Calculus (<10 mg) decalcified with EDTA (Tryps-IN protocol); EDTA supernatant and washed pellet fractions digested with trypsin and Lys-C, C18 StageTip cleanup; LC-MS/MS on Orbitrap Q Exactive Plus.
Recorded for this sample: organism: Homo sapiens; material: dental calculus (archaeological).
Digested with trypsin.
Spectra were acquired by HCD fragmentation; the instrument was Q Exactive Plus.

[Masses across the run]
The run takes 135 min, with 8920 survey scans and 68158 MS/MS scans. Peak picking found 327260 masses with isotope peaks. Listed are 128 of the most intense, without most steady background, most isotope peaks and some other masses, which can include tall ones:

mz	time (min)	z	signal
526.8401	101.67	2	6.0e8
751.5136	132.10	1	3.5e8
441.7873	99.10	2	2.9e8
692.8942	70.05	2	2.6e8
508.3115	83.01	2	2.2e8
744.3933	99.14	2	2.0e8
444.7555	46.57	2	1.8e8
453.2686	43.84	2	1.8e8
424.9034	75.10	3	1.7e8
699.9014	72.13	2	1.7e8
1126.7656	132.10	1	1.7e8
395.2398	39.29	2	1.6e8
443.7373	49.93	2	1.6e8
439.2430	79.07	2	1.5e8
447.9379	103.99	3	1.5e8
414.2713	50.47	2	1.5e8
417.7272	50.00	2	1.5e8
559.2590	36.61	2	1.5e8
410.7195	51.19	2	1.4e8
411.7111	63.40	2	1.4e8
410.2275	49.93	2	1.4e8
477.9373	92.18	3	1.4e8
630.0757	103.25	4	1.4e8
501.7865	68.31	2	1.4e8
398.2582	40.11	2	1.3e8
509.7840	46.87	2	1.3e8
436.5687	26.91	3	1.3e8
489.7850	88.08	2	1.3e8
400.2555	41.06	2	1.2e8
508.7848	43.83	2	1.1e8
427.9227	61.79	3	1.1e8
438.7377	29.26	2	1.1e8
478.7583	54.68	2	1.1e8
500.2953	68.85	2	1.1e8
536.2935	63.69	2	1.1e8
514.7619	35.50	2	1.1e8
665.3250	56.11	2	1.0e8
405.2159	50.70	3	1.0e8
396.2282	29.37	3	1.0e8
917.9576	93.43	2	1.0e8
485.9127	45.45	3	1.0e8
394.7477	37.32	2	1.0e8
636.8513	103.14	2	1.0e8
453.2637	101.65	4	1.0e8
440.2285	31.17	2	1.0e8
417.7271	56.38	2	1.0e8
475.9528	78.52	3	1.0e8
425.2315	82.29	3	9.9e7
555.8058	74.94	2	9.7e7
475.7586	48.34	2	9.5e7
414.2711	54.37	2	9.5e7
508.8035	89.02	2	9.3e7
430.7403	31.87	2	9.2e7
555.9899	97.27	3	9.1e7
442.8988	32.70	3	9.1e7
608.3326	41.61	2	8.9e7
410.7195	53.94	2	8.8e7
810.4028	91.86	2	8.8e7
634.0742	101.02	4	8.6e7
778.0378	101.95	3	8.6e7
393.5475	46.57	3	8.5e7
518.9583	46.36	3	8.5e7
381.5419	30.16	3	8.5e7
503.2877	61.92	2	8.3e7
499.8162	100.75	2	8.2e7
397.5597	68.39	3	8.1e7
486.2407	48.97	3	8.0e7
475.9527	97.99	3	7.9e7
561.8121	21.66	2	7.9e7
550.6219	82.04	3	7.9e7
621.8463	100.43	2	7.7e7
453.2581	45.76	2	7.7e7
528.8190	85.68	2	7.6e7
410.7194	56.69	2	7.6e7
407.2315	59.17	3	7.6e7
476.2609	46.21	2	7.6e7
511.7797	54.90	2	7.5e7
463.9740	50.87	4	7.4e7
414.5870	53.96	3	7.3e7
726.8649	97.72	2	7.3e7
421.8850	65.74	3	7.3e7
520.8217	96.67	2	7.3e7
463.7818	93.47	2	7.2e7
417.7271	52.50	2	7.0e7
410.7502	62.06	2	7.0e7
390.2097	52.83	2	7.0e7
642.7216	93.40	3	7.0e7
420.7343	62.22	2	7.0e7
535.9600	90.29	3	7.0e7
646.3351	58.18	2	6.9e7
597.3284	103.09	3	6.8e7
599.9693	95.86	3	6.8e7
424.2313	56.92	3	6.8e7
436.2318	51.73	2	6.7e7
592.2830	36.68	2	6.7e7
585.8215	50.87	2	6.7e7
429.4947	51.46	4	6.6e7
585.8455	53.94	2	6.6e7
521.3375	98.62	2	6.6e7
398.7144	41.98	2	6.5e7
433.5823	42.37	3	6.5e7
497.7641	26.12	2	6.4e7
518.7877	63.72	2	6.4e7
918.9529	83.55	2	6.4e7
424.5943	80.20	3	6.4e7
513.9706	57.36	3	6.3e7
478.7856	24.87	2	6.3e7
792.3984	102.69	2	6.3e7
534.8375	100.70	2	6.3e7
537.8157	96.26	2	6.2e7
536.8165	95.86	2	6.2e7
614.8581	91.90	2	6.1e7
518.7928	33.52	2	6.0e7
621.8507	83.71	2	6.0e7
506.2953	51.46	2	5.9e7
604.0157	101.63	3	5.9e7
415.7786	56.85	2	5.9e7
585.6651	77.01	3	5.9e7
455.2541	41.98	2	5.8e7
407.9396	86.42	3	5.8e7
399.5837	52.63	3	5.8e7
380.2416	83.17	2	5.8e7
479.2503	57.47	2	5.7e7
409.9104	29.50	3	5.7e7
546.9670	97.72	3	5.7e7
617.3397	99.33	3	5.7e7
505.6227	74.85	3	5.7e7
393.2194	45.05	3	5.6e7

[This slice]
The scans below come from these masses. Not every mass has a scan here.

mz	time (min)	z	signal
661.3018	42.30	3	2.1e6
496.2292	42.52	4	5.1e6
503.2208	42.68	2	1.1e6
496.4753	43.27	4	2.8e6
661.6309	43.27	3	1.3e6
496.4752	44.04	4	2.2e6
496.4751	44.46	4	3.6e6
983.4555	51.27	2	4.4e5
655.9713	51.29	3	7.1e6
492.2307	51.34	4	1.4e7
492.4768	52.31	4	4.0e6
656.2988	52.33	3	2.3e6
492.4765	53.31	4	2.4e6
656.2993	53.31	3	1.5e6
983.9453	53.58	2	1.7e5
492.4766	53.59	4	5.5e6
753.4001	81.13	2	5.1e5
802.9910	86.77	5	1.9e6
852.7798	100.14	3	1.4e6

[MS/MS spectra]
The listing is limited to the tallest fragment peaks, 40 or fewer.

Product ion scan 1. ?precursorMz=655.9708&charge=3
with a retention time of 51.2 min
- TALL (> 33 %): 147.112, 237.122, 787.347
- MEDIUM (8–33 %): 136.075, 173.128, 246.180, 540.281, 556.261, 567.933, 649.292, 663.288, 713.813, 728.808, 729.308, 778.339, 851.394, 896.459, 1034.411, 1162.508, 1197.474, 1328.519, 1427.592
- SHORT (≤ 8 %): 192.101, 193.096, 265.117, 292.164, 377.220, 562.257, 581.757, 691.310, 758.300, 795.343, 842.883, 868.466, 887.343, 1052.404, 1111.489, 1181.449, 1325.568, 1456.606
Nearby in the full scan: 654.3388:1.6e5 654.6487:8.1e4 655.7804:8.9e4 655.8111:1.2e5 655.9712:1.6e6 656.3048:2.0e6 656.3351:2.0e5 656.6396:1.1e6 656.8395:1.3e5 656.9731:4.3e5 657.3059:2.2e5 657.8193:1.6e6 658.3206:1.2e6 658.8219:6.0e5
Proposed sequence: TYKFEGEARDNDYMVK
Match confidence: almost certain
Competing matches: none
Matched peaks: Y immonium 136.075, y1 147.112, a2 237.122, y2 246.180, b2 265.117, int(YK) 292.164, y3 377.220, b4 540.281, y9^2 556.261, y14^3 567.933, y11^2 649.292, b12^2 713.813, y13-H2O^2 778.339, y13^2 787.347, b13^2 795.343, y14-NH3^2 842.883, y14^2 851.394

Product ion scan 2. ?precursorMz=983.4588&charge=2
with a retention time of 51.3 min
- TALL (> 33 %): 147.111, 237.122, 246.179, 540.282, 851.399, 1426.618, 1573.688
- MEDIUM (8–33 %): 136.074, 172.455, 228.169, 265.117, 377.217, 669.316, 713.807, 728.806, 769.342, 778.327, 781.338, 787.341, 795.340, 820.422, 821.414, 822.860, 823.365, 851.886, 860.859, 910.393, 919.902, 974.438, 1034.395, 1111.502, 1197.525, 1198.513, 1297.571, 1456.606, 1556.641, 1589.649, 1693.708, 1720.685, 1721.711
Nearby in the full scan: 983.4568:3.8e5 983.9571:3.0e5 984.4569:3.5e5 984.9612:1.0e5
The same neutral mass as scan 1, in a different charge state and at about the same time. Recurring here: that scan's b4, b12^2, b13^2, y1, y2, y3, y13^2 and y14^2.
Proposed sequence: TYKFEGEARDNDYMVK
Match confidence: almost certain
Competing matches: none
Matched peaks: Y immonium 136.074, y1 147.111, y2-H2O 228.169, a2 237.122, y2 246.179, b2 265.117, y3 377.217, b4 540.282, b5 669.316, b12^2 713.807, y6 769.342, y13-H2O^2 778.327, y13^2 787.341, b13^2 795.340, y14^2 851.399, b14^2 860.859, b15^2 910.393, precursor-H2O^2 974.438, y9 1111.502, b10 1197.525, y11 1297.571, b12 1426.618, y13-NH3 1556.641, y13 1573.688, b13 1589.649, b14 1720.685

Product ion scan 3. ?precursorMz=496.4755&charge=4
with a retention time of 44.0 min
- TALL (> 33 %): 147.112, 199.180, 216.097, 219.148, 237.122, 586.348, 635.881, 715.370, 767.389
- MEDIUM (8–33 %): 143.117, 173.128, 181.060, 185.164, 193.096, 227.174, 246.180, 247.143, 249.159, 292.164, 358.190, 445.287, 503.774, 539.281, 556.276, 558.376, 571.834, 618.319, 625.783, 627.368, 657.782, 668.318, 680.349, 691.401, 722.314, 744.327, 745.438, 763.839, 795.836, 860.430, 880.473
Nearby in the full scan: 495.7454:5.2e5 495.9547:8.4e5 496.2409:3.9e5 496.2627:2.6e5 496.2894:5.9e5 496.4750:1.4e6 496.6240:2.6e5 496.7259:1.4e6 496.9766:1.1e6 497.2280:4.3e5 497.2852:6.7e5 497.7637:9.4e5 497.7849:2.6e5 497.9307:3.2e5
Compared with scan 1, the neutral mass is about 16.98 Da heavier. Shared peaks include that scan's y1 and y2. Shifted by that mass, divided by the ion's charge: scan 1's y11^2 to 657.782.
Proposed sequence: TYKFEGEARDN[Deamidated]DYM[Oxidation]VK
Match confidence: more likely than not
Competing matches: none
Matched peaks: y1 147.112, a2 237.122, y2 246.180, y4 556.276, y11-CH4SO^2 625.783, y11^2 657.782, b13^2 795.836

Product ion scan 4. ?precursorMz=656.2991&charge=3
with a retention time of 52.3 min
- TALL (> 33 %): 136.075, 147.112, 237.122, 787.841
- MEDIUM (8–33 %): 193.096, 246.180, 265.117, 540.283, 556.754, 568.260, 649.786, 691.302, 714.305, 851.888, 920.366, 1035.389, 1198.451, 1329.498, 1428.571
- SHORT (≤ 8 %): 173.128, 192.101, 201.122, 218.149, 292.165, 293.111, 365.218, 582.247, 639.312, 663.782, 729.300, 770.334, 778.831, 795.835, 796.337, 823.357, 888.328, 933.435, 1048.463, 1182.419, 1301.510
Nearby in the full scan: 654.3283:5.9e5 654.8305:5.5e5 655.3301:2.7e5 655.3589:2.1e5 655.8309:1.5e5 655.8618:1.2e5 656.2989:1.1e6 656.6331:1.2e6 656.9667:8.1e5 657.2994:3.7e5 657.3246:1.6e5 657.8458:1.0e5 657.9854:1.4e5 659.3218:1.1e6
Relative to scan 2, this peptide measures about 0.97 Da heavier. Recurring here: scan 2's b2, b4, y1 and y2. Moved by the same mass, divided by the ion's charge: scan 2's b12^2 to 714.305, b13^2 to 795.835, y13^2 to 787.841, y14^2 to 851.888.
Proposed sequence: TYKFEGEARDN[Deamidated]DYMVK
Match confidence: highly likely
Competing matches: none
Matched peaks: Y immonium 136.075, y1 147.112, a2 237.122, y2 246.180, b2 265.117, int(YK) 292.165, a3 365.218, b4 540.283, y9^2 556.754, y14^3 568.260, y11^2 649.786, b12^2 714.305, y6 770.334, y13-H2O^2 778.831, y13^2 787.841, b13^2 795.835, b13^2 13C 796.337, y14^2 851.888

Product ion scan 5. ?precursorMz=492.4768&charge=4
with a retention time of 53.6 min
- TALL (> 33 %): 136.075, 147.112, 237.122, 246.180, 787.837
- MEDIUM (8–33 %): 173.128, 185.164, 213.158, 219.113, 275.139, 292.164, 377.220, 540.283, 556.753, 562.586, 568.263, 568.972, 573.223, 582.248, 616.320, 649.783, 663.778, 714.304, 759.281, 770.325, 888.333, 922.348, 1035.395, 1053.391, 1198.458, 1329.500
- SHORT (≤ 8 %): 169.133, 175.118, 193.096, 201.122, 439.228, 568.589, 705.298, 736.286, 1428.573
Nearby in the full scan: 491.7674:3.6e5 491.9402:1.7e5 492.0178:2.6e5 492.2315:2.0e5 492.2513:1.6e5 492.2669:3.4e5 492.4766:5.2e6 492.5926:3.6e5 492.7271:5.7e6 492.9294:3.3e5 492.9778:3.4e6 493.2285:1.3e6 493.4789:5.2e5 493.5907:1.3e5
Same neutral mass as scan 4, in a different charge state. The peaks in common include that scan's b4, b12^2, y1, y2, y9^2, y11^2, y13^2 and y14^3.
Proposed sequence: TYKFEGEARDN[Deamidated]DYMVK
Match confidence: highly likely
Competing matches: none
Matched peaks: Y immonium 136.075, y1 147.112, a2 237.122, y2 246.180, int(YK) 292.164, y3 377.220, int(YKF) 439.228, b4 540.283, y9^2 556.753, y14^3 568.263, y11^2 649.783, b12-H2O^2 705.298, b12^2 714.304, y13^2 787.837

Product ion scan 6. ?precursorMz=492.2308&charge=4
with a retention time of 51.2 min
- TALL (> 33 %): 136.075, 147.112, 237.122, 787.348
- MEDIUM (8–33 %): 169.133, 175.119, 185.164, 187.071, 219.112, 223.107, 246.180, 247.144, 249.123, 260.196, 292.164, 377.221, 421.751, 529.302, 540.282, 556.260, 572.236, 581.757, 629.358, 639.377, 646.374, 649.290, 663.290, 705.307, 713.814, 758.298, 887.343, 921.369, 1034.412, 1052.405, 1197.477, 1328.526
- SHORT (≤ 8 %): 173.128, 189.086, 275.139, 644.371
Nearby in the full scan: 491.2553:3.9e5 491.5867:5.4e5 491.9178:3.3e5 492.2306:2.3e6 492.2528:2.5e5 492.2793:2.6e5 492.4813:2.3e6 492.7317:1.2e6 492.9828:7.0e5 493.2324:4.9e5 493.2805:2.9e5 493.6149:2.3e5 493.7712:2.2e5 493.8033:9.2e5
The same neutral mass as scan 1, in a different charge state and at about the same time. The peaks in common include that scan's b4, b12^2, y1, y2, y3, y9^2, y11^2 and y13^2.
Proposed sequence: TYKFEGEARDNDYMVK
Match confidence: almost certain
Competing matches: none
Matched peaks: Y immonium 136.075, y1 147.112, int(EG) 187.071, a2 237.122, y2 246.180, int(YK) 292.164, y3 377.221, b4 540.282, y9^2 556.260, y11^2 649.290, b12^2 713.814, y13^2 787.348

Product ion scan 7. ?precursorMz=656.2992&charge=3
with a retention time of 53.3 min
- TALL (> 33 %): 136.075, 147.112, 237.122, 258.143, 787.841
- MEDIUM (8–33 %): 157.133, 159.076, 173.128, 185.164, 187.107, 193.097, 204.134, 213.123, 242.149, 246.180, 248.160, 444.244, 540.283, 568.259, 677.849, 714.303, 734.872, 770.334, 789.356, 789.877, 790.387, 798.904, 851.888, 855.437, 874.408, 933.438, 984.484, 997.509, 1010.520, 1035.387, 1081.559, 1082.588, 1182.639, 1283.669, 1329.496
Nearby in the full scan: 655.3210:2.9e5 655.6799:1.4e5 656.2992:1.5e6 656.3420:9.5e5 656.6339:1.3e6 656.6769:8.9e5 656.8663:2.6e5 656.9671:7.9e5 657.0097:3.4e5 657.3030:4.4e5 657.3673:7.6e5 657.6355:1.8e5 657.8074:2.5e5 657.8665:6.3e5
Same precursor as scan 4. The peaks in common include that scan's b4, b12^2, y1, y2, y6, y13^2, y14^2 and y14^3.
Proposed sequence: TYKFEGEARDN[Deamidated]DYMVK
Match confidence: highly likely
Competing matches: none
Matched peaks: Y immonium 136.075, y1 147.112, a2 237.122, y2 246.180, b4 540.283, y14^3 568.259, b12^2 714.303, y6 770.334, y13^2 787.841, y14^2 851.888

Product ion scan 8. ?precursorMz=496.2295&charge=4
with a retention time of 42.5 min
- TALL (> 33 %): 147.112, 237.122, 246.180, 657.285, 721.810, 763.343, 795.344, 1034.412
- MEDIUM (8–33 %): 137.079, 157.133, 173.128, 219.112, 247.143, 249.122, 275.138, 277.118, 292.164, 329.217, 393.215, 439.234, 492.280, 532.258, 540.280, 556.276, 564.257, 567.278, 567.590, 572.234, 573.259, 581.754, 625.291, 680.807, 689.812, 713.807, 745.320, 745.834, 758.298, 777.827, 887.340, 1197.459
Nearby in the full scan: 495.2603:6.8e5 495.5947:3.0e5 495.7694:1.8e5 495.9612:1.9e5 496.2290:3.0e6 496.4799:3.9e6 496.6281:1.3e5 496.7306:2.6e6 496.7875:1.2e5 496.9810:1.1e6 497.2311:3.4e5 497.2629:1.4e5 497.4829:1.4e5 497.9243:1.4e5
Against scan 2, this peptide measures about 15.99 Da heavier. Recurring here: that scan's b4, b12^2, b13^2, y1 and y2.
Proposed sequence: TYKFEGEARDNDYM[Oxidation]VK
Match confidence: almost certain
Competing matches: none
Matched peaks: y1 147.112, a2 237.122, y2 246.180, int(FE-CO) 249.122, int(FE) 277.118, int(YK) 292.164, y3-CH4SO 329.217, b3 393.215, int(YKF) 439.234, y4-CH4SO 492.280, y9-CH4SO^2 532.258, b4 540.280, y4 556.276, y9^2 564.257, y14^3 573.259, y11-CH4SO^2 625.291, y11^2 657.285, y12-CH4SO^2 689.812, b12^2 713.807, y12^2 721.810, b13^2 795.344

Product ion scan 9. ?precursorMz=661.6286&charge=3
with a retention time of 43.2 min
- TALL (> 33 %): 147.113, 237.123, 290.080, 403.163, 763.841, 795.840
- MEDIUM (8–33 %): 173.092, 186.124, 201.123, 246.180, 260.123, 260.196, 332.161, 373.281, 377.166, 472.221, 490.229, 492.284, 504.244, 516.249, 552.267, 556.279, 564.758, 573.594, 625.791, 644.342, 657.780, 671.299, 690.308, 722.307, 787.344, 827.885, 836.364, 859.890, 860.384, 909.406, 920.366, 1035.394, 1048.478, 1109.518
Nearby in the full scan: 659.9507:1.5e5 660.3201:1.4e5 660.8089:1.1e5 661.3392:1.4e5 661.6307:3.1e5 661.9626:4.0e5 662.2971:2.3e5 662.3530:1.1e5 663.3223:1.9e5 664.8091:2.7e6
Compared with scan 8, the neutral mass is about 0.98 Da heavier. Shared peaks include that scan's y1, y2 and y4. Moved by the same mass, divided by the ion's charge: scan 8's b13^2 to 795.840, y9^2 to 564.758, y11^2 to 657.780, y12^2 to 722.307, y14^3 to 573.594.
Proposed sequence: TYKFEGEARDN[Deamidated]DYM[Oxidation]VK
Match confidence: highly likely
Competing matches: none
Matched peaks: y1 147.113, a2 237.123, y2 246.180, y4-CH4SO 492.284, y4 556.279, y9^2 564.758, y14^3 573.594, y11^2 657.780, y5 671.299, y12-CH4SO^2 690.308, y12^2 722.307, b13^2 795.840, y14-CH4SO^2 827.885, y14^2 859.890, y14^2 13C 860.384, b8-NH3 909.406

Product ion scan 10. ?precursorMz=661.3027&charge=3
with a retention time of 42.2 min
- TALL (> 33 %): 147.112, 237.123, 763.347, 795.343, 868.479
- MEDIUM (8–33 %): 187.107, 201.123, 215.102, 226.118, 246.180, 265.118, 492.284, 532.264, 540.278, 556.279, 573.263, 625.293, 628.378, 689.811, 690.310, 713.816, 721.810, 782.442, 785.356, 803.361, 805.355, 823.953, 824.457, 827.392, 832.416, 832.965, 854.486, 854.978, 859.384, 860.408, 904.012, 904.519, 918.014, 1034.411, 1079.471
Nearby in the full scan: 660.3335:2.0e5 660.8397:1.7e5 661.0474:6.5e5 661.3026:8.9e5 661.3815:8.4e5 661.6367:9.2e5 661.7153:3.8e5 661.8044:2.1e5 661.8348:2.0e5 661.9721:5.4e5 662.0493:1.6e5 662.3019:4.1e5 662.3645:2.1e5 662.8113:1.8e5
Same neutral mass as scan 8, at another charge and at about the same time. Shared peaks include that scan's b4, b12^2, b13^2, y1, y2, y4, y12^2 and y14^3.
Proposed sequence: TYKFEGEARDNDYM[Oxidation]VK
Match confidence: highly likely
Competing matches: none
Matched peaks: y1 147.112, a2 237.123, y2 246.180, b2 265.118, b4 540.278, y4 556.279, y14^3 573.263, y12-CH4SO^2 689.811, y12-CH4SO^2 13C 690.310, b12^2 713.816, y12^2 721.810, y6 785.356, b13^2 795.343, y14-CH4SO^2 827.392, y14^2 859.384

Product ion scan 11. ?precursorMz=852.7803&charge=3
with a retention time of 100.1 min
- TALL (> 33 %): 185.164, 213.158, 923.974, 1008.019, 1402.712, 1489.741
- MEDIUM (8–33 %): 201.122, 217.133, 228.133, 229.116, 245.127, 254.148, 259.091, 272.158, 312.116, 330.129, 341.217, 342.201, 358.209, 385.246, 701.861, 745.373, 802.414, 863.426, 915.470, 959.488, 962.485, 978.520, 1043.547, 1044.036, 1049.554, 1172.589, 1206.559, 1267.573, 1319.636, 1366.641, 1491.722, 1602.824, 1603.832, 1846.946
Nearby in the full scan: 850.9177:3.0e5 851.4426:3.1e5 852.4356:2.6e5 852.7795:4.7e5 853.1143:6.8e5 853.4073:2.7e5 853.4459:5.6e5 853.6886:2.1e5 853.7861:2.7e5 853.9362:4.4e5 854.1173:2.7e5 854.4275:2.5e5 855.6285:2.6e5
Proposed sequence: LVEEAPAPFLSPEQEELLRSSSK
Match confidence: highly likely
Competing matches: none
Matched peaks: a2 185.164, int(LS) 201.122, b2 213.158, int(PF-CO) 217.133, int(VE) 229.116, int(PF) 245.127, int(EE) 259.091, int(EEA-H2O) 312.116, int(EEA) 330.129, b3 342.201, int(PFL) 358.209, y12^2 701.861, y13^2 745.373, y16-NH3^2 915.470, y16^2 923.974, y17^2 959.488, y18^2 1008.019, y19^2 1043.547, b10-H2O 1049.554, y21^2 1172.589, y12 1402.712, y13 1489.741, b14-NH3 1491.722, y14 1602.824, y14 13C 1603.832, y16 1846.946

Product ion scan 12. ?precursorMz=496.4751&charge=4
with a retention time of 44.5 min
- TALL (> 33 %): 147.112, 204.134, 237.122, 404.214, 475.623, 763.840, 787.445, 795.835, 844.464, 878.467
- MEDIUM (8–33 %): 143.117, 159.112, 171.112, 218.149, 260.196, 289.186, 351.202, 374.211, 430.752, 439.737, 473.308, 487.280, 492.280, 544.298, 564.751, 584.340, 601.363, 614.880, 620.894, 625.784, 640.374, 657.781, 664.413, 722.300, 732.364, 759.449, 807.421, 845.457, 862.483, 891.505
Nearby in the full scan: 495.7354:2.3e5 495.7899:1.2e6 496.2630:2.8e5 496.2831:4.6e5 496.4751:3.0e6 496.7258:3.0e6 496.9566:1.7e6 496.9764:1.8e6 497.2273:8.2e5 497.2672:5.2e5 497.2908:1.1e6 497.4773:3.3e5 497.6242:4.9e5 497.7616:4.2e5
Same neutral mass as scan 9, at another charge. Recurring here: scan 9's b13^2, y1, y9^2, y11^2 and y12^2.
Proposed sequence: TYKFEGEARDN[Deamidated]DYM[Oxidation]VK
Match confidence: more likely than not
Competing matches: none
Matched peaks: y1 147.112, a2 237.122, y4-CH4SO 492.280, y9^2 564.751, y11-CH4SO^2 625.784, y11^2 657.781, y12^2 722.300, b13^2 795.835

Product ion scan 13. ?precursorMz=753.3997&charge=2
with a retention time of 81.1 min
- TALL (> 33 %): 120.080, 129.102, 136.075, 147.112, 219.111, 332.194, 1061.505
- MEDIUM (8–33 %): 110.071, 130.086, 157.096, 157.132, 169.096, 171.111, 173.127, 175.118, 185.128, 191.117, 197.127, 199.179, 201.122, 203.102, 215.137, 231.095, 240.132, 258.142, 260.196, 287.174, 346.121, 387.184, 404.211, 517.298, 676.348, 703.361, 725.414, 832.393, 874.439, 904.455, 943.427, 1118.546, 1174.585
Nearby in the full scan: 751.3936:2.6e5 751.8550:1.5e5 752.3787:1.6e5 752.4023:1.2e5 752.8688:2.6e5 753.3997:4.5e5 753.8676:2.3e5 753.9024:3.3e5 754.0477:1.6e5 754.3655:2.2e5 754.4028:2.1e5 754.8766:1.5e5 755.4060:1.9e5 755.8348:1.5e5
Proposed sequence: FAILTQEGQ[Deamidated]IQEK
Match confidence: highly likely
Competing matches: none
Matched peaks: F immonium 120.080, y1-H2O 129.102, y1-NH3 130.086, y1 147.112, int(AI-CO) 157.132, int(AI) 185.128, a2 191.117, int(LT-H2O) 197.127, int(LT) 215.137, b2 219.111, y2-H2O 258.142, b3 332.194, y3-NH3 387.184, y3 404.211, y4 517.298, y6 703.361, y7 832.393, y8-NH3 943.427, y9 1061.505, y10 1174.585

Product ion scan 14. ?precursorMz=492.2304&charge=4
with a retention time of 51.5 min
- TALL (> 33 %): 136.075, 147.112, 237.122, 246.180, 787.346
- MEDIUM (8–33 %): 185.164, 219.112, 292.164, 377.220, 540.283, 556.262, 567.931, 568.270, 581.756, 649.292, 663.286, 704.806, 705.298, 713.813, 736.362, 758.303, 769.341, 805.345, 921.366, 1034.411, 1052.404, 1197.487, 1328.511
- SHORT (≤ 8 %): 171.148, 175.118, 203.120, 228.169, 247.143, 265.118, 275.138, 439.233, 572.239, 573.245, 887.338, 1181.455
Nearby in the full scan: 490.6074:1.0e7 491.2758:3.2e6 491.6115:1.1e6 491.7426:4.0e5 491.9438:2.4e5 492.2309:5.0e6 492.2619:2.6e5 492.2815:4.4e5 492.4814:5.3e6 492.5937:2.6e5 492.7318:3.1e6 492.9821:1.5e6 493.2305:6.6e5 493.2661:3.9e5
The same precursor as scan 6 and at about the same time. Shared peaks include that scan's b4, b12^2, y1, y2, y3, y9^2, y11^2 and y13^2.
Proposed sequence: TYKFEGEARDNDYMVK
Match confidence: almost certain
Competing matches: none
Matched peaks: Y immonium 136.075, y1 147.112, y2-H2O 228.169, a2 237.122, y2 246.180, b2 265.118, int(YK) 292.164, y3 377.220, int(YKF) 439.233, b4 540.283, y9^2 556.262, y14^3 567.931, int(YKFE) 568.270, y11^2 649.292, b12-H2O^2 704.806, b12-NH3^2 705.298, b12^2 713.813, y13^2 787.346

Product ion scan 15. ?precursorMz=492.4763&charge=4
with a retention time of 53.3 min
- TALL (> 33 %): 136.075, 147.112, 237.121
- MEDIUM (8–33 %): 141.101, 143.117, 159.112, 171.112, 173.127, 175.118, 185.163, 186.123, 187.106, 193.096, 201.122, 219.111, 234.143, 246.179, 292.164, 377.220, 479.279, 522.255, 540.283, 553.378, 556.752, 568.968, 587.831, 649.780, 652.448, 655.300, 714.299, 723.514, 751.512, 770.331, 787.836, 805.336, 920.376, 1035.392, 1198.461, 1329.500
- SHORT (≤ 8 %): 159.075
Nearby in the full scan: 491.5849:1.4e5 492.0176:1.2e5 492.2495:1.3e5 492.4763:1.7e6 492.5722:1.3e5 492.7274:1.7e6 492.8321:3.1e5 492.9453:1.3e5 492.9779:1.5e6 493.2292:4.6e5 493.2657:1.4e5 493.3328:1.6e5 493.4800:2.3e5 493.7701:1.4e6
The same neutral mass as scan 7, at another charge and at about the same time. Shared peaks include scan 7's b4, b12^2, y1, y2, y6 and y13^2.
Proposed sequence: TYKFEGEARDN[Deamidated]DYMVK
Match confidence: almost certain
Competing matches: none
Matched peaks: Y immonium 136.075, y1 147.112, a2 237.121, y2 246.179, int(YK) 292.164, y3 377.220, b4 540.283, y9^2 556.752, y11^2 649.780, y5 655.300, b12^2 714.299, y6 770.331, y13^2 787.836

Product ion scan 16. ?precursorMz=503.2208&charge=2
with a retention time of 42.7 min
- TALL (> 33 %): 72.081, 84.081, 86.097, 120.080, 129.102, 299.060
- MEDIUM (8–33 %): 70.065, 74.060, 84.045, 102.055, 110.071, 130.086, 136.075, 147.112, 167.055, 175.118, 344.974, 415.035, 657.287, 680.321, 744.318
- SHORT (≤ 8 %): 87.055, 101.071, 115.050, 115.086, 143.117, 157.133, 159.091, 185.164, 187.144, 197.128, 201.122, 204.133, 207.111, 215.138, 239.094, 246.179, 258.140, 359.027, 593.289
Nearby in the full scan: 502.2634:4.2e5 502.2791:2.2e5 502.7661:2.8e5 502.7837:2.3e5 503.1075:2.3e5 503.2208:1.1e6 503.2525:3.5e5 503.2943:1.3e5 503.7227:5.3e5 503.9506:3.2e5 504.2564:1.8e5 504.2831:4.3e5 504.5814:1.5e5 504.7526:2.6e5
Proposed sequence: GGFSSFM[Oxidation]EK
Match confidence: highly likely
Competing matches: none
Matched peaks: E-H2O immonium 84.045, K-NH3 immonium 84.081, a2 87.055, E immonium 102.055, b2 115.050, F immonium 120.080, y1-H2O 129.102, y1-NH3 130.086, y1 147.112, y2-H2O 258.140, y5-CH4SO 593.289, y5 657.287, y6-CH4SO 680.321, y6 744.318

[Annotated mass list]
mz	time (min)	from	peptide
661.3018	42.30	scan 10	TYKFEGEARDNDYM[Oxidation]VK
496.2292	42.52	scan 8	TYKFEGEARDNDYM[Oxidation]VK
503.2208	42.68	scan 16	GGFSSFM[Oxidation]EK
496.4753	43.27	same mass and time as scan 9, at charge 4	TYKFEGEARDN[Deamidated]DYM[Oxidation]VK
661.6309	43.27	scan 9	TYKFEGEARDN[Deamidated]DYM[Oxidation]VK
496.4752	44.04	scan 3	TYKFEGEARDN[Deamidated]DYM[Oxidation]VK (uncertain)
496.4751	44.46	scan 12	TYKFEGEARDN[Deamidated]DYM[Oxidation]VK (uncertain)
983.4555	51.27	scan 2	TYKFEGEARDNDYMVK
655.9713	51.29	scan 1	TYKFEGEARDNDYMVK
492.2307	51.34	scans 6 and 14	TYKFEGEARDNDYMVK
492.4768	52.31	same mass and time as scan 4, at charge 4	TYKFEGEARDN[Deamidated]DYMVK
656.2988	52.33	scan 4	TYKFEGEARDN[Deamidated]DYMVK
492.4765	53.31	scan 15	TYKFEGEARDN[Deamidated]DYMVK
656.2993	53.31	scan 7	TYKFEGEARDN[Deamidated]DYMVK
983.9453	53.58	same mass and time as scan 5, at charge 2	TYKFEGEARDN[Deamidated]DYMVK
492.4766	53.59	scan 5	TYKFEGEARDN[Deamidated]DYMVK
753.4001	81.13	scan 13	FAILTQEGQ[Deamidated]IQEK
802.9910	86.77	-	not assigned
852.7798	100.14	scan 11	LVEEAPAPFLSPEQEELLRSSSK